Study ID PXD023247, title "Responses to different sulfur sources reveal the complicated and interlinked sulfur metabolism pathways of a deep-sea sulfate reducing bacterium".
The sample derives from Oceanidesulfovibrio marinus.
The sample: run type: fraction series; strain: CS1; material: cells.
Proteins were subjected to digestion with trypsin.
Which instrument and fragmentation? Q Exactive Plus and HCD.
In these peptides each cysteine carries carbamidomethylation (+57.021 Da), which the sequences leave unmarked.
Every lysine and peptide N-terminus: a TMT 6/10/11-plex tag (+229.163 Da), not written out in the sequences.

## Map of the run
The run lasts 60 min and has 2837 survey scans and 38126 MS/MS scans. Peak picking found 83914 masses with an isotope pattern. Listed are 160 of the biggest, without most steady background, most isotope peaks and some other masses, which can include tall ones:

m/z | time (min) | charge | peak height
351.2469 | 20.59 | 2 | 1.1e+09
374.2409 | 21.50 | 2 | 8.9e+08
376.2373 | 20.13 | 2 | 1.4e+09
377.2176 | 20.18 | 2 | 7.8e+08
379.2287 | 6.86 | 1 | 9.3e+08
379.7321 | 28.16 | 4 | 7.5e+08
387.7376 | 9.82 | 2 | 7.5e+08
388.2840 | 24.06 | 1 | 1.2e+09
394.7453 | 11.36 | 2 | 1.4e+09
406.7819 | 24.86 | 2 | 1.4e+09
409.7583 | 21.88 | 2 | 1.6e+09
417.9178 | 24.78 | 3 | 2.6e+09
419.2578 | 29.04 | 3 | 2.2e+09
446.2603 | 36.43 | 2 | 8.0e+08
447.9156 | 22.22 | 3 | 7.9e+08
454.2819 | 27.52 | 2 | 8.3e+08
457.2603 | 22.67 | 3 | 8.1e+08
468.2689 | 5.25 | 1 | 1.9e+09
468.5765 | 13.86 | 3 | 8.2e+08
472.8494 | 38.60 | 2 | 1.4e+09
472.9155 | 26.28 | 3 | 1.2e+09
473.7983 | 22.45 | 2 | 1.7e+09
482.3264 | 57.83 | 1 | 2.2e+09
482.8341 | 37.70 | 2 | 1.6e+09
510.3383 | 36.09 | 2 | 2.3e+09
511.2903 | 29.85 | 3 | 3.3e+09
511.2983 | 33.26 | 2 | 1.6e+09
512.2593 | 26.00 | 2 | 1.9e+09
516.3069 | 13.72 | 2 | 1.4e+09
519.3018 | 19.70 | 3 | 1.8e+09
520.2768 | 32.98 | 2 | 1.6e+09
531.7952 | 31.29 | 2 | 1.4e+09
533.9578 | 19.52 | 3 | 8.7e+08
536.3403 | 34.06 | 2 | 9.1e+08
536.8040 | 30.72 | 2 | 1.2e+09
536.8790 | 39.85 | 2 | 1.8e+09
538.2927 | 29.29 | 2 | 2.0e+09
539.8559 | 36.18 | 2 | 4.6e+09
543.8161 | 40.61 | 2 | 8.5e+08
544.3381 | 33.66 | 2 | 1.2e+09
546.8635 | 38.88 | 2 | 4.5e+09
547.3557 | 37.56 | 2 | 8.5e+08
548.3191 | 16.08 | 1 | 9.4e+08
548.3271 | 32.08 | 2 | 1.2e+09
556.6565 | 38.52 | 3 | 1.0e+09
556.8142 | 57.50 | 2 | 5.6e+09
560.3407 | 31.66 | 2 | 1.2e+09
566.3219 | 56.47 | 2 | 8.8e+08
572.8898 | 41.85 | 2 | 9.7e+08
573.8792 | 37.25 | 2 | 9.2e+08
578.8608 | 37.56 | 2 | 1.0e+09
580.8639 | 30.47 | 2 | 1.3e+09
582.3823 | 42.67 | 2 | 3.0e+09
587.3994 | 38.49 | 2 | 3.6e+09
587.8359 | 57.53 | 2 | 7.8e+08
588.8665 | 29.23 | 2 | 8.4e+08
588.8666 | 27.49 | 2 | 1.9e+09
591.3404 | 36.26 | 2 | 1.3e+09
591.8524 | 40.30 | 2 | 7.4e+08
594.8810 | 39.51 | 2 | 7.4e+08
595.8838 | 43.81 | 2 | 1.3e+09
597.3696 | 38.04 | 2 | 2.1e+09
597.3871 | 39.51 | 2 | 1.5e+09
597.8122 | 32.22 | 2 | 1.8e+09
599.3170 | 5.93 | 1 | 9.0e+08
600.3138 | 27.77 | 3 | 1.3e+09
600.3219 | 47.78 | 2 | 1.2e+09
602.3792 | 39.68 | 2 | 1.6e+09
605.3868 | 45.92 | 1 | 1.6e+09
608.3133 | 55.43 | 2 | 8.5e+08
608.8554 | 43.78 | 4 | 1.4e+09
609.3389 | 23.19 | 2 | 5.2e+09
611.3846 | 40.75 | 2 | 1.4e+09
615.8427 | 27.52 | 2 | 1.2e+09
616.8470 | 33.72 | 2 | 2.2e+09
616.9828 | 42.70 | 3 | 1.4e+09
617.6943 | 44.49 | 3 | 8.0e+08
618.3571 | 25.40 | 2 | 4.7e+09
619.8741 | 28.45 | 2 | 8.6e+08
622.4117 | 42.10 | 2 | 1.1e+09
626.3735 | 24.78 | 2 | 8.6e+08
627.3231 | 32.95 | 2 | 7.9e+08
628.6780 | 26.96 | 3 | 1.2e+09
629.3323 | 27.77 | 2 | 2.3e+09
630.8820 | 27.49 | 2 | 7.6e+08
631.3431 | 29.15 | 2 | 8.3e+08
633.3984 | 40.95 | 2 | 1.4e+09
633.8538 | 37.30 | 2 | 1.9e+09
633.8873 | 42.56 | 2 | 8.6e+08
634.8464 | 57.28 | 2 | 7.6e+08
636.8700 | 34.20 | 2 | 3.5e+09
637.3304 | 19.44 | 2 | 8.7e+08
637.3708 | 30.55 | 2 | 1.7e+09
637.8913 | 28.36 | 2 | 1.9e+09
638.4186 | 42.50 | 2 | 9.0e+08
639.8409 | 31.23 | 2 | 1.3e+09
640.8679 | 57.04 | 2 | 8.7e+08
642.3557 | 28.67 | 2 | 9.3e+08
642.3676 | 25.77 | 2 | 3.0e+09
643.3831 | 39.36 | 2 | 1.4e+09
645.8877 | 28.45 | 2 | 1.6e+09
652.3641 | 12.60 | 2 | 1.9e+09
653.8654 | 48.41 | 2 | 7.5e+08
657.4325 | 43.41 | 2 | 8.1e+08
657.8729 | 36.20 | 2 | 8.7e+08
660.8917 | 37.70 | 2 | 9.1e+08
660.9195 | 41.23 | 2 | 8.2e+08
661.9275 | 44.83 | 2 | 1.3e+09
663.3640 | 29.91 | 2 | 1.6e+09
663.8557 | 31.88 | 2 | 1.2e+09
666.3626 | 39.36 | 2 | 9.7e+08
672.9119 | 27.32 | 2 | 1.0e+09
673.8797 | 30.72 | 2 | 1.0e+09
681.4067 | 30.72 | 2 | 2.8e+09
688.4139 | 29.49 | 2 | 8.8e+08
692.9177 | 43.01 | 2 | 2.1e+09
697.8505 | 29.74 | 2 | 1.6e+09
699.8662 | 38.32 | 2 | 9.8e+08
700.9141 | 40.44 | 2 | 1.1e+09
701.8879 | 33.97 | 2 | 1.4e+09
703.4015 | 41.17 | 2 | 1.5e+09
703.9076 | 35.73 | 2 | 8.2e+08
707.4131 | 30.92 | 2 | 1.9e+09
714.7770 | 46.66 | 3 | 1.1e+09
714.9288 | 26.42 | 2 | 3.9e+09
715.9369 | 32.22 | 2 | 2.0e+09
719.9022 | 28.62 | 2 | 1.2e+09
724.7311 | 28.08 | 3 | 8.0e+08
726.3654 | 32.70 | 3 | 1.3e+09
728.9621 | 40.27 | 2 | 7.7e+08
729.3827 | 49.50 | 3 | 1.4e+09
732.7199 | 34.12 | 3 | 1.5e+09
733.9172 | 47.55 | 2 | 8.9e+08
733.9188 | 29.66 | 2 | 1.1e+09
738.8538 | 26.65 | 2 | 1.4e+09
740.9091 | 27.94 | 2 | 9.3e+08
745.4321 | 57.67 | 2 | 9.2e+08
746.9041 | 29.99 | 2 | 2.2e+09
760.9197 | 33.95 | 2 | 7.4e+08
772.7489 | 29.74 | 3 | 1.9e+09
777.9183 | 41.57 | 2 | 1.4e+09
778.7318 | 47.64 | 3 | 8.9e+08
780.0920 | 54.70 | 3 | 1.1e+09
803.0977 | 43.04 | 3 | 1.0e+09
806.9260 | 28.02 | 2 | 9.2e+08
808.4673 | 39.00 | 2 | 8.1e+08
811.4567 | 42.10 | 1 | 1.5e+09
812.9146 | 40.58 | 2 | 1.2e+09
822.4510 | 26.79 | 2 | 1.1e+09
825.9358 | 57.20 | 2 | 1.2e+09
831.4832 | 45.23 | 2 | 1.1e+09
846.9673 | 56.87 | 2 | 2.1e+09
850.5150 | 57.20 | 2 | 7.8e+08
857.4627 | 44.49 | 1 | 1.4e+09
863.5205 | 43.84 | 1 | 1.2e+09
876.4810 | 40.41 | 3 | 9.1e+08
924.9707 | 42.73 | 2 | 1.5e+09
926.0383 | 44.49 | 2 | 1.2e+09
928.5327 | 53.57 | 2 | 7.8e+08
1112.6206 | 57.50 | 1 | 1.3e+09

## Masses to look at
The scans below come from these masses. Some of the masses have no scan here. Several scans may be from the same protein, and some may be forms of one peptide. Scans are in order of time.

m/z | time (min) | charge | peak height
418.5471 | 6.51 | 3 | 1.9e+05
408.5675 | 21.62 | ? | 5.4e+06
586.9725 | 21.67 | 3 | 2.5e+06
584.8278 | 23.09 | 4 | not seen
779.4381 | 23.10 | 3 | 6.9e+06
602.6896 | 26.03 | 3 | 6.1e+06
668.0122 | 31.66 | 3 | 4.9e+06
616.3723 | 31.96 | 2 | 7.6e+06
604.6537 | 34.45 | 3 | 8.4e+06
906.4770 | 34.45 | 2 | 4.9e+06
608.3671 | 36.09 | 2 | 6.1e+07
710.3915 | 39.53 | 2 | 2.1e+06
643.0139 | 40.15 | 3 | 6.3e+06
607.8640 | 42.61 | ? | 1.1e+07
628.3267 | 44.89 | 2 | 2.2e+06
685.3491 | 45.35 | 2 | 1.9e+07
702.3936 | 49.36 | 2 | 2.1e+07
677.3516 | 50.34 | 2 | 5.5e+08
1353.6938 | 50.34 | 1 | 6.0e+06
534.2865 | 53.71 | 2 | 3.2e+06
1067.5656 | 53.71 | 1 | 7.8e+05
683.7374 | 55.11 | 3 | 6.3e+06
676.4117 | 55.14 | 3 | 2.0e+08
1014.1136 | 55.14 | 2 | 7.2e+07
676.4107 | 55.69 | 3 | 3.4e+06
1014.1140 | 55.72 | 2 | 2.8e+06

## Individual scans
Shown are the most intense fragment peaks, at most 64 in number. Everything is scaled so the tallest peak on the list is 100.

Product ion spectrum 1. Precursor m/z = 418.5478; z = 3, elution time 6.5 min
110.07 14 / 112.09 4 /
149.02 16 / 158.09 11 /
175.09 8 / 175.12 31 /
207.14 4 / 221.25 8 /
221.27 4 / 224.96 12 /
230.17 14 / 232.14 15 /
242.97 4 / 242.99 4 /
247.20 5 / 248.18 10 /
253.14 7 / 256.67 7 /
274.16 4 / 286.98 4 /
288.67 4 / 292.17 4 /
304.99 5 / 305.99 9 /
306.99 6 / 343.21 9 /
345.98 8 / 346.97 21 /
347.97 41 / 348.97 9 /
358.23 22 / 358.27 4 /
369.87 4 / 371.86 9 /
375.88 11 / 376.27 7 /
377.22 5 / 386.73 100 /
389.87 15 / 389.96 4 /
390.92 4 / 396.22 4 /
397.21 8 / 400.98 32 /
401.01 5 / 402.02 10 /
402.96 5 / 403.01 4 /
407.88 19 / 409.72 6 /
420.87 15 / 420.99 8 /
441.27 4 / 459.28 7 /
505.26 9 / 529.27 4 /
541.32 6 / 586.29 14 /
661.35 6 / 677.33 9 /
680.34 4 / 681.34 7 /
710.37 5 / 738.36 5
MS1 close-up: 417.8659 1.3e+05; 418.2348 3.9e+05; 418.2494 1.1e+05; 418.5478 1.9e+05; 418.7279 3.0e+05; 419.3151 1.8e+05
Ranking: not identified

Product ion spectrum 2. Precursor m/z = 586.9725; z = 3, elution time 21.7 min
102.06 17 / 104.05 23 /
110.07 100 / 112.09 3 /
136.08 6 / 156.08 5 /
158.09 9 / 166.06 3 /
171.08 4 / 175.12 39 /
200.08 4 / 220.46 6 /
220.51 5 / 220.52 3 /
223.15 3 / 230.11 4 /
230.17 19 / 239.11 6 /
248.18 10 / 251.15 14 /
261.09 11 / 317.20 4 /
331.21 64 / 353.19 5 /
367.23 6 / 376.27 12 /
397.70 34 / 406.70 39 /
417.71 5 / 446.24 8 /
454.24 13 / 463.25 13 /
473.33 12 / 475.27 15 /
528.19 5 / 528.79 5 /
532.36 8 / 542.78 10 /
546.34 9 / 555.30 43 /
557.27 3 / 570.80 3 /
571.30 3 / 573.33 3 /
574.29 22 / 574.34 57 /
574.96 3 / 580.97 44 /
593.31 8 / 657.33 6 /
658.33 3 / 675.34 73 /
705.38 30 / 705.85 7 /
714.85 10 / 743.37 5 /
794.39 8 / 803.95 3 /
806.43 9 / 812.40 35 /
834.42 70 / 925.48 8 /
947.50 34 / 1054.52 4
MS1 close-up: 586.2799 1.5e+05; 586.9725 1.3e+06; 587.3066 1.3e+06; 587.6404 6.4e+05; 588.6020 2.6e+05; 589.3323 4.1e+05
Ranking:
* STGVMELHTQDGVR, probability 99%
Matched peaks: imm H (110.07); y6+ (675.34); b6+ (834.42); y3+ (331.21); b4+ (574.34); precursor-H2O+++ (580.97); y1+ (175.12); y7++ (406.70); y7+ (812.40); y7-H2O++ (397.70); b7+ (947.50); b5+ (705.38); imm M (104.05); y5+ (574.29); intact tag (230.17); imm E (102.06); b3+ (475.27); int LH (251.15); y8-H2O++ (454.24); y8++ (463.25); int ME (261.09); b8++ (542.78); b11++ (714.85); y1-NH3+ (158.09); a6+ (806.43); a4+ (546.34); y8+ (925.48); b9++ (593.31); y4+ (446.24); y7-H2O+ (794.39); b11-H2O++ (705.85); int HT (239.11); b12++ (743.37); b1+ (317.20); y9+ (1054.52); int TQ (230.11); int LH-CO (223.15); imm R-NH3 (112.09); y5-NH3+ (557.27)

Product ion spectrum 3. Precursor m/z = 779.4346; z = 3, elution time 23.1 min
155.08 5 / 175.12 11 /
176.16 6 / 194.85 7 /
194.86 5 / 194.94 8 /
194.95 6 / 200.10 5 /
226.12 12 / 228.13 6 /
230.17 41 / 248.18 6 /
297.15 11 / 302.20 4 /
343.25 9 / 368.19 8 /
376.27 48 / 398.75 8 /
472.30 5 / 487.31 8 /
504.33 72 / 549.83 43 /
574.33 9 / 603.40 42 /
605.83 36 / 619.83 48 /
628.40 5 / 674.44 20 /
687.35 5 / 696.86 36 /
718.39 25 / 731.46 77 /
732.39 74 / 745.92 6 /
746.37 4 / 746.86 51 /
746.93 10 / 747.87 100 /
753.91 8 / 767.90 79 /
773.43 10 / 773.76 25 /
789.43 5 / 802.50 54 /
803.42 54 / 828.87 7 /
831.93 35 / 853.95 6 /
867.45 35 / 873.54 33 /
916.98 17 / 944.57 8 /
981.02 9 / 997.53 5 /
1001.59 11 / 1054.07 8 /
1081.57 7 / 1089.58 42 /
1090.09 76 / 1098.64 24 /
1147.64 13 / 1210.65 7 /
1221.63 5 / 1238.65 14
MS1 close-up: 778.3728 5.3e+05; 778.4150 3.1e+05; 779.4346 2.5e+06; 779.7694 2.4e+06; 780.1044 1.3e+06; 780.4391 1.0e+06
Ranking:
* IERPAPAGGCPGAAAGAVQK, probability 99%
Matched peaks: b14++ (767.90); y5+ (731.46); b13++ (732.39); y2+ (504.33); y6+ (802.50); b15++ (803.42); b10++ (619.83); y1+ (376.27); y10++ (549.83); y3+ (603.40); intact tag (230.17); b12++ (696.86); b17++ (867.45); b16++ (831.93); y7+ (873.54); precursor-NH3+++ (773.76); y10+ (1098.64); y4+ (674.44); b18++ (916.98); b10+ (1238.65); int PAG (226.12); int APAG (297.15); y9+ (1001.59); precursor-H2O+++ (773.43); b1+ (343.25); b19++ (981.02); y2-NH3+ (487.31); y8+ (944.57); b5++ (398.75); int PGAAA (368.19); a10+ (1210.65); int VQ (228.13); b2+ (472.30); int PG (155.08); b3+ (628.40); y19++ (997.53); b10-NH3+ (1221.63); int GAA (200.10); y3++ (302.20)

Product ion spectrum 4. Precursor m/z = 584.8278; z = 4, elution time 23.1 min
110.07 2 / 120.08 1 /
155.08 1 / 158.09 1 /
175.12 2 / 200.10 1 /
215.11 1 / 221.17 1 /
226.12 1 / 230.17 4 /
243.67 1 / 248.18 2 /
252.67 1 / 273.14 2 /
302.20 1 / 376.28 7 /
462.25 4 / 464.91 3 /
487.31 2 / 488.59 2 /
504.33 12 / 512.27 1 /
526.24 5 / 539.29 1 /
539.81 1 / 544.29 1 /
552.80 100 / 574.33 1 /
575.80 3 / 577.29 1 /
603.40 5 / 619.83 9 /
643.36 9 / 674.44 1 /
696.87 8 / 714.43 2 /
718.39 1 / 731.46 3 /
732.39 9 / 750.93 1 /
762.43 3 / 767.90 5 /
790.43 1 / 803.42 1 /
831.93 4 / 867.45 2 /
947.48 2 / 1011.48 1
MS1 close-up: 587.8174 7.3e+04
The same neutral mass as scan 3, in a different charge state and at about the same time. The peaks in common include scan 3's b16++, b17++, y1+, y2+, y3+, y3++, y4+ and y5+.
Ranking:
* IERPAPAGGCPGAAAGAVQK, probability 99%
Matched peaks: y2+ (504.33); b13++ (732.39); b10++ (619.83); b12++ (696.87); y1+ (376.28); y3+ (603.40); b14++ (767.90); b16++ (831.93); intact tag (230.17); y5+ (731.46); b17++ (867.45); y2-NH3+ (487.31); y5-NH3+ (714.43); int GAA (200.10); y2++ (252.67); b15++ (803.42); y3++ (302.20); int PAG (226.12); b9++ (539.81); y4+ (674.44)

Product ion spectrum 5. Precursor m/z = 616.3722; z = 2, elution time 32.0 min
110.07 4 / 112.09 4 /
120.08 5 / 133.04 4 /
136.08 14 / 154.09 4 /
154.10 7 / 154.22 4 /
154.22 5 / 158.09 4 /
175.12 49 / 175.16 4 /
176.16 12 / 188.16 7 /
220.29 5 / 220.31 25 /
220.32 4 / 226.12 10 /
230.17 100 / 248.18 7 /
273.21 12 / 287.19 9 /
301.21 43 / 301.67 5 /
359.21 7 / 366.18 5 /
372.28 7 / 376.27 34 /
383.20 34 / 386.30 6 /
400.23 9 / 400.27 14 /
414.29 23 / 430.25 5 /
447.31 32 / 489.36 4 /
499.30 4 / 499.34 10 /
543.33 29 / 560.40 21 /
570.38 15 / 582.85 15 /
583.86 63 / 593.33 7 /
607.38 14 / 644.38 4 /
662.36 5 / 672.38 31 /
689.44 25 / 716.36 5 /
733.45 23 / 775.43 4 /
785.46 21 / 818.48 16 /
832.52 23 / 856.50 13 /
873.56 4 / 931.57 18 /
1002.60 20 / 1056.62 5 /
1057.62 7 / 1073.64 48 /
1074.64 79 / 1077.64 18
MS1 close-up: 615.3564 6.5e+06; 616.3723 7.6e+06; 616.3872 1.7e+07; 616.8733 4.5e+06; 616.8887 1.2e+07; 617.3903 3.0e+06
Ranking:
* GLVAYVPQR, probability 99%
Matched peaks: intact tag (230.17); y1+ (175.12); y3-NH3+ (383.20); b4+ (570.38); imm Y (136.08); b2+ (400.27); b3+ (499.34); b1+ (287.19); y3+ (400.23); a2+ (372.28); b8+ (1057.62); y5+ (662.36); y4+ (499.30); y1-NH3+ (158.09); imm R-NH3 (112.09)
Likely interfering peptide: EAIELAK/2 at m/z 616.39, with y1+ (376.27); b2+ (430.25); y2+ (447.31); b3+ (543.33); y3+ (560.40); b4+ (672.38); y4+ (689.44); b5+ (785.46); b6+ (856.50); y6+ (873.56)

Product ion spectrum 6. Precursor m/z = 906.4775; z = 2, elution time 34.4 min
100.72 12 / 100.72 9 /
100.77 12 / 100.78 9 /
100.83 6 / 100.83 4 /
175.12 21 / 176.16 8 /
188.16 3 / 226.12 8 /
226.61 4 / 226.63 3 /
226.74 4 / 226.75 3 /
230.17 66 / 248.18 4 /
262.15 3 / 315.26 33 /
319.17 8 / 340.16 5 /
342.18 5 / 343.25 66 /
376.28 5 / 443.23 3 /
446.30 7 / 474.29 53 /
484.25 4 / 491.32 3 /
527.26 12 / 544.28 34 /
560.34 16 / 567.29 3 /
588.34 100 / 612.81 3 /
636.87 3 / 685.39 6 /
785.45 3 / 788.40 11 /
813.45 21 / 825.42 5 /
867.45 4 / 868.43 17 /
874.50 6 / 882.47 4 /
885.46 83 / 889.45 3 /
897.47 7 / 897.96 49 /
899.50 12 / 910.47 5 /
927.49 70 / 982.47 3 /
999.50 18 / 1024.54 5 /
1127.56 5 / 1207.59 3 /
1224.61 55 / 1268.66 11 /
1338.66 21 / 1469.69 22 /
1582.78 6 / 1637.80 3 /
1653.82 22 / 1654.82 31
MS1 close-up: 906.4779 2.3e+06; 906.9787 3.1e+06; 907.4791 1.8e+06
Ranking:
* LMNPQNPPFPQGSR, probability 99%
Matched peaks: b3+ (588.34); y8+ (885.46); b6+ (927.49); intact tag (230.17); b1+ (343.25); y11+ (1224.61); b2+ (474.29); precursor-NH3++ (897.96); y5+ (544.28); a1+ (315.26); y13+ (1469.69); b5+ (813.45); y12+ (1338.66); y1+ (175.12); y9+ (999.50); y8-NH3+ (868.43); a3+ (560.34); a6+ (899.50); y5-NH3+ (527.26); y7+ (788.40); b9+ (1268.66); y3+ (319.17); int PQ (226.12); a2+ (446.30); precursor-H2O++ (897.47); b4+ (685.39); b6-NH3+ (910.47); int NPQ (340.16); y10+ (1127.56); b7+ (1024.54); int PPF (342.18); y8-H2O+ (867.45); a5+ (785.45); y2+ (262.15); y11-NH3+ (1207.59); y8++ (443.23); int PPFPQ (567.29); y9-NH3+ (982.47); y11++ (612.81)

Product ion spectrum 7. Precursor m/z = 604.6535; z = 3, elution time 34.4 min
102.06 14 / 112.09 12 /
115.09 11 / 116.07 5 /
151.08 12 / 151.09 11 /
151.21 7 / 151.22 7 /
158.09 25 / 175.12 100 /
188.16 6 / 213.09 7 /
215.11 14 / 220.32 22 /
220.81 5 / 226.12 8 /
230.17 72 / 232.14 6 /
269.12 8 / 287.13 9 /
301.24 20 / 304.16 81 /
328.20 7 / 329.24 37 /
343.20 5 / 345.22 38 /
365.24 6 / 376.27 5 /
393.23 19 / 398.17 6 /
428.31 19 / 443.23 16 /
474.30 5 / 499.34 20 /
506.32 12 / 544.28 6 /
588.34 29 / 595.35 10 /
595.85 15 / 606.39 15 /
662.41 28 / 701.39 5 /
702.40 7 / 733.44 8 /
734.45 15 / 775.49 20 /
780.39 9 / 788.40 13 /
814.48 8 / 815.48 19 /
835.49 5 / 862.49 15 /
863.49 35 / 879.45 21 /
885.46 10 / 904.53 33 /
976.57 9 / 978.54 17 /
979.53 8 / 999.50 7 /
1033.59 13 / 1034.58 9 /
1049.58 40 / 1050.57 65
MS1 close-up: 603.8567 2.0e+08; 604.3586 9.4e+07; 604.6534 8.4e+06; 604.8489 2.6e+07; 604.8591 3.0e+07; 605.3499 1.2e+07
The same neutral mass as scan 6, at another charge and at about the same time. Shared peaks include that scan's b2+, b3+, y1+, y5+, y7+, y8+, y8++ and y9+.
Ranking:
* LMNPQNPPFPQGSR, probability 99%
Matched peaks: y1+ (175.12); intact tag (230.17); b3+ (588.34); y1-NH3+ (158.09); y8++ (443.23); y4-H2O++ (215.11); y7+ (788.40); y3-H2O++ (151.08); imm R-NH3 (112.09); y8+ (885.46); y9+ (999.50); y5+ (544.28); b2+ (474.30)
Likely interfering peptide: YLVQELGR/2 at m/z 603.86, with y2+ (232.14); y3+ (345.22); b2+ (506.32); y6+ (701.39); b4+ (733.44); y7+ (814.48); b5+ (862.49)

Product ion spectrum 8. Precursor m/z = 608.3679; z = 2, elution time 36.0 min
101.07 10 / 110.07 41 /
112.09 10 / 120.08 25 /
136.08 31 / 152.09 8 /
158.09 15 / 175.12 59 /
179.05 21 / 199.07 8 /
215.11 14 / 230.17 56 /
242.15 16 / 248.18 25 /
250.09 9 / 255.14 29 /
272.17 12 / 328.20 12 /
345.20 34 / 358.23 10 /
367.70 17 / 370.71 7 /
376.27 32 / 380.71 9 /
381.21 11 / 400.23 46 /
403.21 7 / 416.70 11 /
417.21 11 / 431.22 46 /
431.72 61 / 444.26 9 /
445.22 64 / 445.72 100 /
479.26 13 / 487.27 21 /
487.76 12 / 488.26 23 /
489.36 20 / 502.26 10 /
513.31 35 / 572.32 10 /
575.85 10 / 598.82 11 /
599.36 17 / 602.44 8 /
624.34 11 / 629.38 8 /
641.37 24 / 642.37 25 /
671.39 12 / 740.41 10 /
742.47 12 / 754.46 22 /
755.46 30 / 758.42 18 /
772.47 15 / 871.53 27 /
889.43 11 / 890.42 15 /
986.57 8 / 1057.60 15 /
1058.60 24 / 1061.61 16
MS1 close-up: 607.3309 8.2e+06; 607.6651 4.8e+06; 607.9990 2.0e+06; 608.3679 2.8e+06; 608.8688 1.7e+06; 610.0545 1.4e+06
Ranking:
* DVGAVSILGR, probability 99%
Matched peaks: y1+ (175.12); intact tag (230.17); b1+ (345.20); y9+ (871.53); y8-H2O+ (754.46); b6+ (758.42); precursor-H2O++ (599.36); y8+ (772.47); y1-NH3+ (158.09); y2-NH3+ (215.11); b5+ (671.39); y3-NH3+ (328.20); y7++ (358.23); imm R-NH3 (112.09); b4+ (572.32); b6-H2O+ (740.41); b2+ (444.26)

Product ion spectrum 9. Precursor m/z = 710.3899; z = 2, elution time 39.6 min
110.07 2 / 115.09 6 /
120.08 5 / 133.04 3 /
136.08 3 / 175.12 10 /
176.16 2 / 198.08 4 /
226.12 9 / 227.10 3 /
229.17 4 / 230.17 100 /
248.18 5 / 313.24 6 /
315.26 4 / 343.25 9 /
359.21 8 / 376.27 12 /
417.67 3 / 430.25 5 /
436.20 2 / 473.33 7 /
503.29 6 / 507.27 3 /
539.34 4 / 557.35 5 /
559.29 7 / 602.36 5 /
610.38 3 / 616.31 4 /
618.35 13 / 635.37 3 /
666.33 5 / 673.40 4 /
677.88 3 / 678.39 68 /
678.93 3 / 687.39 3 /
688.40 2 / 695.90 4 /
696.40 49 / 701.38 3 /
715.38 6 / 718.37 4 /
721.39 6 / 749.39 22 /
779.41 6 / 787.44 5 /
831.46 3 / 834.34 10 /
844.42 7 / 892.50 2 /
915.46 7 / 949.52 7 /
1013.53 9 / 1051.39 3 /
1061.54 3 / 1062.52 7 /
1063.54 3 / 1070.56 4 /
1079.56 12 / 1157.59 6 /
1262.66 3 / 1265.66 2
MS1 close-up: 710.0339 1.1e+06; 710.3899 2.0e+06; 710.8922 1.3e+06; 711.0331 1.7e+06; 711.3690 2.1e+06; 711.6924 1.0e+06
Ranking:
* IVDEALEM(ox)VR, probability 50%
* anything else, probability 50%
Matched peaks: intact tag (230.17); precursor-CH4SO++ (678.39); y1+ (175.12); b1+ (343.25); y9-CH4SO+ (1013.53); b3+ (557.35); b3-H2O+ (539.34); a1+ (315.26); precursor-H2O++ (701.38)

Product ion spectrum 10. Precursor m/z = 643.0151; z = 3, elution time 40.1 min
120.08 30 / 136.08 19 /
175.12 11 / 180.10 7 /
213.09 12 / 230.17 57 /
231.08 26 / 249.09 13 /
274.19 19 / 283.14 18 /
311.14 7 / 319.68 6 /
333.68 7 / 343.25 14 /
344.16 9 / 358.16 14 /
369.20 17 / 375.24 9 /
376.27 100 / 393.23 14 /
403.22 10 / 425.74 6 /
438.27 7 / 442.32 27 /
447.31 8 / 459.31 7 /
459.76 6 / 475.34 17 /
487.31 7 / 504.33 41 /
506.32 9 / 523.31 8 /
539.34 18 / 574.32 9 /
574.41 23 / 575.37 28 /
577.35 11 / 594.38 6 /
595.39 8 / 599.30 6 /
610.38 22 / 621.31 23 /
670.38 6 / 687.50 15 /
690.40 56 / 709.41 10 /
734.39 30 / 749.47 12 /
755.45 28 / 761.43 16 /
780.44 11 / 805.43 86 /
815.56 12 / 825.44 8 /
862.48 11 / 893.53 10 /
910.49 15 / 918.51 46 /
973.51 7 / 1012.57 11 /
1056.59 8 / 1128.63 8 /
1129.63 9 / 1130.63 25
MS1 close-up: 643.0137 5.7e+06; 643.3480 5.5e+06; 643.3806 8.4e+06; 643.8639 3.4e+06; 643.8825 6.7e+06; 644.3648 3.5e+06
Ranking:
* FEDIAIM(ox)TAN(deam)AQK, probability 99%
Matched peaks: y1+ (376.27); b5+ (805.43); intact tag (230.17); y4+ (690.40); b6+ (918.51); y2+ (504.33); imm F (120.08); b4+ (734.39); y3+ (575.37); int M(ox)T-H2O (231.08); b3+ (621.31); y5+ (761.43); int EDI (358.16); int M(ox)T (249.09); y6+ (862.48); y9-CH4SO+ (1129.63); y2-NH3+ (487.31)

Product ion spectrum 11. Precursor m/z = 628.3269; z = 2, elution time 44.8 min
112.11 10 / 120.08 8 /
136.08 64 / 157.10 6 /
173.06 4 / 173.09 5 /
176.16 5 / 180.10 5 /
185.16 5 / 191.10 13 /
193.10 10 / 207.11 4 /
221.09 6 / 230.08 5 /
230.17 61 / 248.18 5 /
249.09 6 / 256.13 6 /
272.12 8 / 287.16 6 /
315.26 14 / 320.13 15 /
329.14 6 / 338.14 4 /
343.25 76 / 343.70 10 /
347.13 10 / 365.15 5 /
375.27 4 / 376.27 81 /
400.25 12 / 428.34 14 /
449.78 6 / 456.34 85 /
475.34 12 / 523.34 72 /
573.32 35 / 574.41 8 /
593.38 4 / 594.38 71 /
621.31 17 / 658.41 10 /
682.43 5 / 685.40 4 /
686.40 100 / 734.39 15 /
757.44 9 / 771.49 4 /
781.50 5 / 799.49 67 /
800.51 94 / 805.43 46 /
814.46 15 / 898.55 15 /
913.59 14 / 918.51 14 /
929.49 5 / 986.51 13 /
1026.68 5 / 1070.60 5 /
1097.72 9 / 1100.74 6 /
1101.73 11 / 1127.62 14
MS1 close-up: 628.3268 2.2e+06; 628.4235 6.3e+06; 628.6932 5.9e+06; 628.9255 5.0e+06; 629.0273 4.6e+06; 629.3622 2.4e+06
Compared with scan 10, the neutral mass is about 671.38 Da lighter. Shared peaks include scan 10's b3+, b4+, b5+ and b6+. Moved by the same mass: scan 10's y6+ to 191.10 (y2+ here).
Ranking:
* FEDIAIM(ox)TA, probability 75%
* anything else, probability 25%
Matched peaks: intact tag (230.17); b5+ (805.43); b3+ (621.31); b4+ (734.39); y3-H2O+ (320.13); b6+ (918.51); y2+ (191.10); imm F (120.08); y2-H2O+ (173.09); y3+ (338.14)

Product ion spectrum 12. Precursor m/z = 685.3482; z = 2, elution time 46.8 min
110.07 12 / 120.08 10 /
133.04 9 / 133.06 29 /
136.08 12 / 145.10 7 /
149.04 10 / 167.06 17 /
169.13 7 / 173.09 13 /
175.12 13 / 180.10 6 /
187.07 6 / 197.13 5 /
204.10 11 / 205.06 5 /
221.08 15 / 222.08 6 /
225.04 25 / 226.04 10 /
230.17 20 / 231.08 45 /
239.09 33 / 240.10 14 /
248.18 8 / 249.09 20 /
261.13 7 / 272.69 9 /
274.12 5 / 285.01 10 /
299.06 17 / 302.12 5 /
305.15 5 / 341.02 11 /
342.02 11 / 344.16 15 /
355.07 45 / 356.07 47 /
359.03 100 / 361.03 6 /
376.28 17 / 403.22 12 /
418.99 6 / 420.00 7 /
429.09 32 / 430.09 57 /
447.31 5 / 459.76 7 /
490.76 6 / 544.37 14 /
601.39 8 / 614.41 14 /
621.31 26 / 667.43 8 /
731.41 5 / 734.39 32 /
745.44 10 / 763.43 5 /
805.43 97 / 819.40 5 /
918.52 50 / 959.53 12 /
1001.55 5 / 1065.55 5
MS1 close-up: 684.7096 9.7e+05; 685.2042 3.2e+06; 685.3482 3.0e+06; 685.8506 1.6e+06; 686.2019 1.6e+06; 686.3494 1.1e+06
Compared with scan 10, the neutral mass is about 557.34 Da lighter. Recurring here: scan 10's b3+, b4+, b5+ and b6+. Moved by the same mass: that scan's y4+ to 133.06 (y1+ here), y5+ to 204.10 (y2+ here), y6+ to 305.15 (y3+ here).
Ranking:
* FEDIAIM(ox)TAN, probability 99%
Matched peaks: b5+ (805.43); b6+ (918.52); b4+ (734.39); y1+ (133.06); b3+ (621.31); intact tag (230.17); y2+ (204.10); imm F (120.08); y2-NH3+ (187.07); y3+ (305.15); b7+ (1065.55); b7-CH4SO+ (1001.55)

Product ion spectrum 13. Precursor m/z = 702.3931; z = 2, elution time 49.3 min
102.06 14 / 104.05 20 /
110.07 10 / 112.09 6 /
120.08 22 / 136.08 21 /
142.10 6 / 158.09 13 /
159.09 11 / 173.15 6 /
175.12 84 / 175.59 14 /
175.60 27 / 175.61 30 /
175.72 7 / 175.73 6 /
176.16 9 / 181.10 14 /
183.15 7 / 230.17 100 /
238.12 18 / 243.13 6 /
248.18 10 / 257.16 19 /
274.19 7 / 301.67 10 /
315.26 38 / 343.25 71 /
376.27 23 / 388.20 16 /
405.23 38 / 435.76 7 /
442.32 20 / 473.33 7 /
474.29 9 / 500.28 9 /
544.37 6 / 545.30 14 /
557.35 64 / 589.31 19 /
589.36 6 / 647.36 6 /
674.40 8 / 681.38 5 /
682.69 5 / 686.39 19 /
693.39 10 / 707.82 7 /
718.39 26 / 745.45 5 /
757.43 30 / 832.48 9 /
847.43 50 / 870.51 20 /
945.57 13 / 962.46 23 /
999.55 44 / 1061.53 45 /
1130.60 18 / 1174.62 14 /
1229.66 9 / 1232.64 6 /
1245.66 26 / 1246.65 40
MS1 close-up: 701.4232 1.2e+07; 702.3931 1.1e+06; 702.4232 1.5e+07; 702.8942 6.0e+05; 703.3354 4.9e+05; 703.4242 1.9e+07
Ranking:
* IVDEALEMVR, probability 99%
Matched peaks: intact tag (230.17); y1+ (175.12); b1+ (343.25); b3+ (557.35); y7+ (847.43); y9+ (1061.53); b7+ (999.55); a1+ (315.26); y3+ (405.23); b5+ (757.43); y6+ (718.39); y8+ (962.46); imm M (104.05); b2+ (442.32); b6+ (870.51); b4+ (686.39); y2-NH3+ (257.16); b8+ (1130.60); y3-NH3+ (388.20); imm E (102.06); y1-NH3+ (158.09); precursor-H2O++ (693.39); b9+ (1229.66); y2+ (274.19); int LE (243.13); imm R-NH3 (112.09); y5+ (647.36)

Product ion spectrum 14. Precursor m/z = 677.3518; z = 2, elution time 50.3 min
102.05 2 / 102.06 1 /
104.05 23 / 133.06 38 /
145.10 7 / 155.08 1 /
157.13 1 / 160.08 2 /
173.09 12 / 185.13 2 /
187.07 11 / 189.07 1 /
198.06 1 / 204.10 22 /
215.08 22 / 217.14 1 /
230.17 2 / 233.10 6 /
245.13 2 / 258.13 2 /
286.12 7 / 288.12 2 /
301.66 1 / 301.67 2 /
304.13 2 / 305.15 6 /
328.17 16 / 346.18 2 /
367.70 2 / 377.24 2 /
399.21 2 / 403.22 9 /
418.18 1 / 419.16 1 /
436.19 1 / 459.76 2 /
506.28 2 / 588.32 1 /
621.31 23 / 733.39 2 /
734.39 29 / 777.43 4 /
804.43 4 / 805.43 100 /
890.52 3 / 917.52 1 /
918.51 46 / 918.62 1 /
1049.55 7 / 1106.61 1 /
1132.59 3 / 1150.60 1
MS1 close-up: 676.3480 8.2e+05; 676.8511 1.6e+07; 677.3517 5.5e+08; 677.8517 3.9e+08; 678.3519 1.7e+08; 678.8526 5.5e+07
Against scan 12, the neutral mass is about 15.99 Da lighter. Recurring here: scan 12's b3+, b4+, b5+, b6+, y1+, y2+ and y3+. Moved by the same mass: that scan's b7+ to 1049.55.
Ranking:
* FEDIAIMTAN, probability 99%
Matched peaks: b5+ (805.43); b6+ (918.51); y1+ (133.06); b4+ (734.39); imm M (104.05); b3+ (621.31); int MT-H2O (215.08); y2+ (204.10); int IMT-H2O (328.17); int TA (173.09); y2-NH3+ (187.07); b7+ (1049.55); int MTA-H2O (286.12); int TA-CO (145.10); int MT (233.10); y3+ (305.15); a5+ (777.43); b8-H2O+ (1132.59); a6+ (890.52); b1+ (377.24); int IM (245.13); b2+ (506.28); y7+ (733.39); y3-NH3+ (288.12); int MTA (304.13); int IMT (346.18); intact tag (230.17); int IA (185.13); imm E (102.05); y4+ (436.19); int IM-CO (217.14); int TA-H2O (155.08); b8+ (1150.60); y4-NH3+ (419.16); y4-H2O+ (418.18); int IA-CO (157.13)

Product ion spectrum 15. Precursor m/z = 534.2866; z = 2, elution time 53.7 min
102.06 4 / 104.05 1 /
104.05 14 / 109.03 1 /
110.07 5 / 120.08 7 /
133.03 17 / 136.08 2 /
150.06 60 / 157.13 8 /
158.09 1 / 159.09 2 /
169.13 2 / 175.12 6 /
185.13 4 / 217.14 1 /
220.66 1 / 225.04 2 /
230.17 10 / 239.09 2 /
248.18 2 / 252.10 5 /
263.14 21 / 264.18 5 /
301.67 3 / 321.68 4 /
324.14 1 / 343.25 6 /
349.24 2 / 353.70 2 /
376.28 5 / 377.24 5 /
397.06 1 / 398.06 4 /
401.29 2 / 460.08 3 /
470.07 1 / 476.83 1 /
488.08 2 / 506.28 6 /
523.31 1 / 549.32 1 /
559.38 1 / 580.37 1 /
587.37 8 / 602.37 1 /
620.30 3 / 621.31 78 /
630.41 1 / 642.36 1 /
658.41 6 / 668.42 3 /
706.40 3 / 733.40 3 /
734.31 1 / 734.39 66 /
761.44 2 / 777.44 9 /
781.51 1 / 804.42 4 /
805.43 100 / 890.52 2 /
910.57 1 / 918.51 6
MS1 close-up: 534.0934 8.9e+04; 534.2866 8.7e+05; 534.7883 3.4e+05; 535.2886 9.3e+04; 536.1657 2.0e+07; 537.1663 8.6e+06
Relative to scan 14, the neutral mass is about 286.13 Da lighter. Shared peaks include scan 14's b1+, b2+, b3+, b4+, b5+ and b6+. Shifted by that mass: scan 14's y4+ to 150.06 (y1+ here).
Ranking:
* FEDIAIM, probability 98%
Matched peaks: b5+ (805.43); b3+ (621.31); b4+ (734.39); y1+ (150.06); y2+ (263.14); imm M (104.05); intact tag (230.17); a5+ (777.44); int IA-CO (157.13); imm F (120.08); b6+ (918.51); b2+ (506.28); b1+ (377.24); imm E (102.06); int IA (185.13); a4+ (706.40); a6+ (890.52); a1+ (349.24)

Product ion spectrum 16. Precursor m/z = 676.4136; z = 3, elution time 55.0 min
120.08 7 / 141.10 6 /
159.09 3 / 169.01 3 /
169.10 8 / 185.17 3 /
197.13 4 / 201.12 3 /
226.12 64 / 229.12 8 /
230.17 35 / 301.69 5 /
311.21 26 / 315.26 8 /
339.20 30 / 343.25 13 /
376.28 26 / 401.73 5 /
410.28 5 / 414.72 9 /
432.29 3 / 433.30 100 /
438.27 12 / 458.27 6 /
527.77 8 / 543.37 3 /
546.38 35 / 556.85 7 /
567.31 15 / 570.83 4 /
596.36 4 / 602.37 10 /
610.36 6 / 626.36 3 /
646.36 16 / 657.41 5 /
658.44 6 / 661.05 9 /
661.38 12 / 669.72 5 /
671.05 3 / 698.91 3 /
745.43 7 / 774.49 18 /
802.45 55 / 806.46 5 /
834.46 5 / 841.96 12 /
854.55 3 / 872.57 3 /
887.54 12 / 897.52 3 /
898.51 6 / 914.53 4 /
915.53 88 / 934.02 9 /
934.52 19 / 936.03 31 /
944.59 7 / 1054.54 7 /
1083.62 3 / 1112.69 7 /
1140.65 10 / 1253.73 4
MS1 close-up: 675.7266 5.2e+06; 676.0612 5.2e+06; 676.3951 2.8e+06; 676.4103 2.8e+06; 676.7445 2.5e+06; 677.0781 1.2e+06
Ranking:
* LSTDVGIPAGLVELGK, probability 99%
Matched peaks: y2+ (433.30); b7+ (915.53); int PAG (226.12); b6+ (802.45); intact tag (230.17); y3+ (546.38); int GIPA (339.20); y1+ (376.28); y5+ (774.49); b4+ (646.36); int PAGLVE (567.31); b1+ (343.25); a7+ (887.54); int PAGLV (438.27); b10+ (1140.65); int VE (229.12); a1+ (315.26); int PA (169.10); y9++ (556.85); y9+ (1112.69); b5+ (745.43); y7+ (944.59); int PA-CO (141.10); y4-H2O+ (657.41); b11+ (1253.73); b9+ (1083.62); b7-H2O+ (897.52); int VE-CO (201.12)

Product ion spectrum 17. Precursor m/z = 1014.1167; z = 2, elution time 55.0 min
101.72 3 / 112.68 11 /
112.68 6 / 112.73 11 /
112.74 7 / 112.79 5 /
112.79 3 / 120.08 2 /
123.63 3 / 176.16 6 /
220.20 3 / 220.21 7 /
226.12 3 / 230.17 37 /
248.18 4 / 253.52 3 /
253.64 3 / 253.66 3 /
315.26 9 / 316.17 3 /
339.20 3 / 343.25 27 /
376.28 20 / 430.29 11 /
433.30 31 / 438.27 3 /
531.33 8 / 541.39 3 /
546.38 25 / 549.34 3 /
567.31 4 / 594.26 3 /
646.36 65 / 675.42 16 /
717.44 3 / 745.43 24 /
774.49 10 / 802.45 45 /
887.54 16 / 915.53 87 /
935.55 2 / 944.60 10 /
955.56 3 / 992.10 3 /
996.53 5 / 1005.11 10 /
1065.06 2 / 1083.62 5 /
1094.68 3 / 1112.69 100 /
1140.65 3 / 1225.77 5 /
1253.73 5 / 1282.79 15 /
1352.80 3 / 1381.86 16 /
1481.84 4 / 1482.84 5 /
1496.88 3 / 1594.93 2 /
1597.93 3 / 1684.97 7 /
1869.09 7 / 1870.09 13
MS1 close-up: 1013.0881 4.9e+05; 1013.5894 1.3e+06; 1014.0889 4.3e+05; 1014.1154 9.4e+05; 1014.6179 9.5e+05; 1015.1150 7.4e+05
The same neutral mass as scan 16, at another charge and at about the same time. The peaks in common include scan 16's b10+, b11+, y1+, y2+, y3+, y5+, y7+ and y9+.
Ranking:
* LSTDVGIPAGLVELGK, probability 99%
Matched peaks: y9+ (1112.69); b7+ (915.53); b4+ (646.36); b6+ (802.45); intact tag (230.17); y2+ (433.30); b1+ (343.25); y3+ (546.38); b5+ (745.43); y1+ (376.28); a7+ (887.54); y4+ (675.42); y12+ (1381.86); y11+ (1282.79); b2+ (430.29); y5+ (774.49); precursor-H2O++ (1005.11); y7+ (944.60); a1+ (315.26); b3+ (531.33); y15+ (1684.97); y10+ (1225.77); b13+ 13C (1482.84); b11+ (1253.73); b9+ (1083.62); b13+ (1481.84); int PAGLVE (567.31); int PAG (226.12); b12+ (1352.80); y13+ (1496.88); y9-H2O+ (1094.68); int GIPA (339.20); int PAGLV (438.27); b10+ (1140.65); a5+ (717.44); y14+ (1597.93); b14+ (1594.93)

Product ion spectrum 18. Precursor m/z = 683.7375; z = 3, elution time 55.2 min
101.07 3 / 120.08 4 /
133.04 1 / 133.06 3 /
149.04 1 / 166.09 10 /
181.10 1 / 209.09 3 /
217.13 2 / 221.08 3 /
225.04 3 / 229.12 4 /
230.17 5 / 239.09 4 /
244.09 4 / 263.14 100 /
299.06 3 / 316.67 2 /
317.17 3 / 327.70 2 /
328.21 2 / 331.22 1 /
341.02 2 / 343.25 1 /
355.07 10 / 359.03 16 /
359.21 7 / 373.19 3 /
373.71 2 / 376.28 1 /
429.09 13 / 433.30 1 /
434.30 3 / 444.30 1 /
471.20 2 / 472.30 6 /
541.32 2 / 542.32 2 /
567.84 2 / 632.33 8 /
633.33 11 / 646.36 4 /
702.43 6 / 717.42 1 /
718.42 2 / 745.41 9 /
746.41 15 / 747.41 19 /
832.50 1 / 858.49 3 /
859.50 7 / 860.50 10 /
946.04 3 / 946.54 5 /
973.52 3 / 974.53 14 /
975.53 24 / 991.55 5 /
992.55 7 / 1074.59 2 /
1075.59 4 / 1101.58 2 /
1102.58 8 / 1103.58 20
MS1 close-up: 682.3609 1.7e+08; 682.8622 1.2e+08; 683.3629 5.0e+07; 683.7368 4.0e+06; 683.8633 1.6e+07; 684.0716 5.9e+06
Ranking:
* LSTDVGIPAGLVELGK, carrying a sodium ion in place of a proton (+21.982 Da) at an undetermined site, probability 25%
* anything else, probability 75%
Matched peaks: y12++ (702.43); intact tag (230.17); b4+ (646.36); y9++ (567.84); y1+ (376.28); y2+ (433.30); b1+ (343.25)

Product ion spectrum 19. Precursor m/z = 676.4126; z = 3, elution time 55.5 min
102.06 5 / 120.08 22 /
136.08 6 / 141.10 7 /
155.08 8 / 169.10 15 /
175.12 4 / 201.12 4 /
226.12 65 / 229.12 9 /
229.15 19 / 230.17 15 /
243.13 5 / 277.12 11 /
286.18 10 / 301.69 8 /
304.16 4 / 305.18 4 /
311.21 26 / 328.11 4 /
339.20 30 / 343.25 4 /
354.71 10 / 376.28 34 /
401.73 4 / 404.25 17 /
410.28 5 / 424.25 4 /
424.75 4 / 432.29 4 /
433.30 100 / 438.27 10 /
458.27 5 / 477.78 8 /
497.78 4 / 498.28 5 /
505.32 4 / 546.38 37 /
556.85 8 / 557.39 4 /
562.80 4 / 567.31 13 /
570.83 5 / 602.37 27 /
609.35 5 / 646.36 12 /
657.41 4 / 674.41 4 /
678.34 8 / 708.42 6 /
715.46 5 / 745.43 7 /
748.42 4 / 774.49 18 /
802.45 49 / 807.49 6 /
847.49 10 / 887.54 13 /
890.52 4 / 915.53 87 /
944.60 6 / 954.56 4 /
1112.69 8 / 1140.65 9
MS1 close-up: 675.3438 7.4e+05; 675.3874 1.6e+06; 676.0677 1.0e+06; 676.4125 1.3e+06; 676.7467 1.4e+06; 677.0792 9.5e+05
The same neutral mass as scan 17, in a different charge state. The peaks in common include scan 17's b7+, b10+, y1+, y2+, y3+, y5+, y7+ and y9+.
Ranking:
* LSTDVGIPAGLVELGK, probability 99%
Matched peaks: y2+ (433.30); b7+ (915.53); int PAG (226.12); b6+ (802.45); y3+ (546.38); y1+ (376.28); int GIPA (339.20); y5+ (774.49); int PA (169.10); intact tag (230.17); a7+ (887.54); int PAGLVE (567.31); b4+ (646.36); int PAGLV (438.27); b10+ (1140.65); int VE (229.12); y9++ (556.85); y9+ (1112.69); int PA-CO (141.10); b5+ (745.43); y7+ (944.60); imm E (102.06); int EL (243.13); b1+ (343.25); y4-H2O+ (657.41); int VE-CO (201.12)

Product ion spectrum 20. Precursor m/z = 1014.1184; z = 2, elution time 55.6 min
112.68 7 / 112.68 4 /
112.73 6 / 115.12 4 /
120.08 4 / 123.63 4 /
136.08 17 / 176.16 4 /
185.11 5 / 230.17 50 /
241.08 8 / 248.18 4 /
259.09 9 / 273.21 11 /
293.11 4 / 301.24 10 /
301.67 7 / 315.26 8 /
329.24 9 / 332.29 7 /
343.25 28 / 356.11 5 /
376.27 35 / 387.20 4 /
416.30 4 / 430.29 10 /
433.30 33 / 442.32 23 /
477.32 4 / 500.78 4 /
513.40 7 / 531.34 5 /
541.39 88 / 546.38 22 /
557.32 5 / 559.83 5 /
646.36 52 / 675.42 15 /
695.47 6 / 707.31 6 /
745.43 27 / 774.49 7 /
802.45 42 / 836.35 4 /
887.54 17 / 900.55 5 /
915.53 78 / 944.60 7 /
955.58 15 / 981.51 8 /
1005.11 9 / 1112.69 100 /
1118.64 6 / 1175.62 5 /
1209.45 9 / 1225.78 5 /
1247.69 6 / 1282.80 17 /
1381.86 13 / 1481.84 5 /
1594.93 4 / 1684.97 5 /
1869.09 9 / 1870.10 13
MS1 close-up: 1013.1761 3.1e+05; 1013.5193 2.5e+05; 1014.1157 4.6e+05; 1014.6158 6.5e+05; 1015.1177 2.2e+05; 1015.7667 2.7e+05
The same neutral mass as scan 16, at another charge. Shared peaks include scan 16's b6+, b7+, y1+, y2+, y3+, y5+, y7+ and y9+.
Ranking:
* LSTDVGIPAGLVELGK, probability 90%
Matched peaks: y9+ (1112.69); b7+ (915.53); b4+ (646.36); intact tag (230.17); b6+ (802.45); y1+ (376.27); y2+ (433.30); b1+ (343.25); b5+ (745.43); y3+ (546.38); y11+ (1282.80); a7+ (887.54); y4+ (675.42); y12+ (1381.86); b2+ (430.29); precursor-H2O++ (1005.11); a1+ (315.26); y5+ (774.49); y7+ (944.60); y10+ (1225.78); y15+ (1684.97); b3+ (531.34); b13+ (1481.84); b14+ (1594.93)

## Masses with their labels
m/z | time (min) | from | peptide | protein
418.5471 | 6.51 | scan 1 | no label | -
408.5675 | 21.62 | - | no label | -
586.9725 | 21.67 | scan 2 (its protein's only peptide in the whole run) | STGVMELHTQDGVR | histidine kinase (A0A6P1ZHZ0) (rests on one peptide)
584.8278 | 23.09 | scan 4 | IERPAPAGGCPGAAAGAVQK | 4Fe-4S ferredoxin (A0ABX6NM54)
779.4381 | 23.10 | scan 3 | IERPAPAGGCPGAAAGAVQK | 4Fe-4S ferredoxin (A0ABX6NM54)
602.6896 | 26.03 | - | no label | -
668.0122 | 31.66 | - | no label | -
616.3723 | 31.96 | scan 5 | GLVAYVPQR | Metal ABC transporter ATP-binding protein (A0ABX6NKR7)
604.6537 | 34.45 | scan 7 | LMNPQNPPFPQGSR | 4Fe-4S ferredoxin (A0ABX6NM54)
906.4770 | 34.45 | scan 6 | LMNPQNPPFPQGSR | 4Fe-4S ferredoxin (A0ABX6NM54)
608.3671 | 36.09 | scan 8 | DVGAVSILGR | Metal ABC transporter ATP-binding protein (A0ABX6NKR7)
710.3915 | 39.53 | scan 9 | IVDEALEM(ox)VR (uncertain) | Metal ABC transporter ATP-binding protein (A0ABX6NKR7), if the peptide is right
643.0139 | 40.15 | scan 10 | FEDIAIM(ox)TAN(deam)AQK | Iron-containing alcohol dehydrogenase (A0A6P1Z9T4)
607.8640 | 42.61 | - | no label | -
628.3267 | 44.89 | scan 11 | FEDIAIM(ox)TA (uncertain) | Iron-containing alcohol dehydrogenase (A0A6P1Z9T4), if the peptide is right
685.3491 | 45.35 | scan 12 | FEDIAIM(ox)TAN | Iron-containing alcohol dehydrogenase (A0A6P1Z9T4)
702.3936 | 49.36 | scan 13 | IVDEALEMVR | Metal ABC transporter ATP-binding protein (A0ABX6NKR7)
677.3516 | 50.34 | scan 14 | FEDIAIMTAN | Iron-containing alcohol dehydrogenase (A0A6P1Z9T4)
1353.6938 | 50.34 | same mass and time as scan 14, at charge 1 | FEDIAIMTAN | Iron-containing alcohol dehydrogenase (A0A6P1Z9T4)
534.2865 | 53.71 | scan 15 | FEDIAIM | Iron-containing alcohol dehydrogenase (A0A6P1Z9T4)
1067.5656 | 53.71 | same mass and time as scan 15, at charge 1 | FEDIAIM | Iron-containing alcohol dehydrogenase (A0A6P1Z9T4)
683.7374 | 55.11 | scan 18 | LSTDVGIPAGLVELGK + a sodium ion in place of a proton (+21.982 Da) (site open) (only a guess) | Iron-containing alcohol dehydrogenase (A0A6P1Z9T4), if the peptide is right
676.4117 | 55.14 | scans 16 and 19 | LSTDVGIPAGLVELGK | Iron-containing alcohol dehydrogenase (A0A6P1Z9T4)
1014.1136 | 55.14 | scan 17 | LSTDVGIPAGLVELGK | Iron-containing alcohol dehydrogenase (A0A6P1Z9T4)
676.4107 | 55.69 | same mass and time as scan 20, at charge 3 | LSTDVGIPAGLVELGK | Iron-containing alcohol dehydrogenase (A0A6P1Z9T4)
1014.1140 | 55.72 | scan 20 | LSTDVGIPAGLVELGK | Iron-containing alcohol dehydrogenase (A0A6P1Z9T4)

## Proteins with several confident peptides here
- Scans 3, 4, 6 and 7: 2 peptides of 4Fe-4S ferredoxin (E8L03_12235, A0ABX6NM54). These scans cover residues 100-119 and 142-155 of its 269 residues.
- Scans 5, 8 and 13: 3 peptides of Metal ABC transporter ATP-binding protein (E8L03_07575, A0ABX6NKR7). These scans cover residues 60-69, 76-84 and 120-129 of its 261 residues. Scan 9 may belong here too.
- Scans 10, 12, 14, 15, 16, 17, 19 and 20: 4 peptides of Iron-containing alcohol dehydrogenase (DQK91_21595, A0A6P1Z9T4). These scans cover residues 334-349 and 357-369 of its 393 residues. Scans 11 and 18 may belong here too.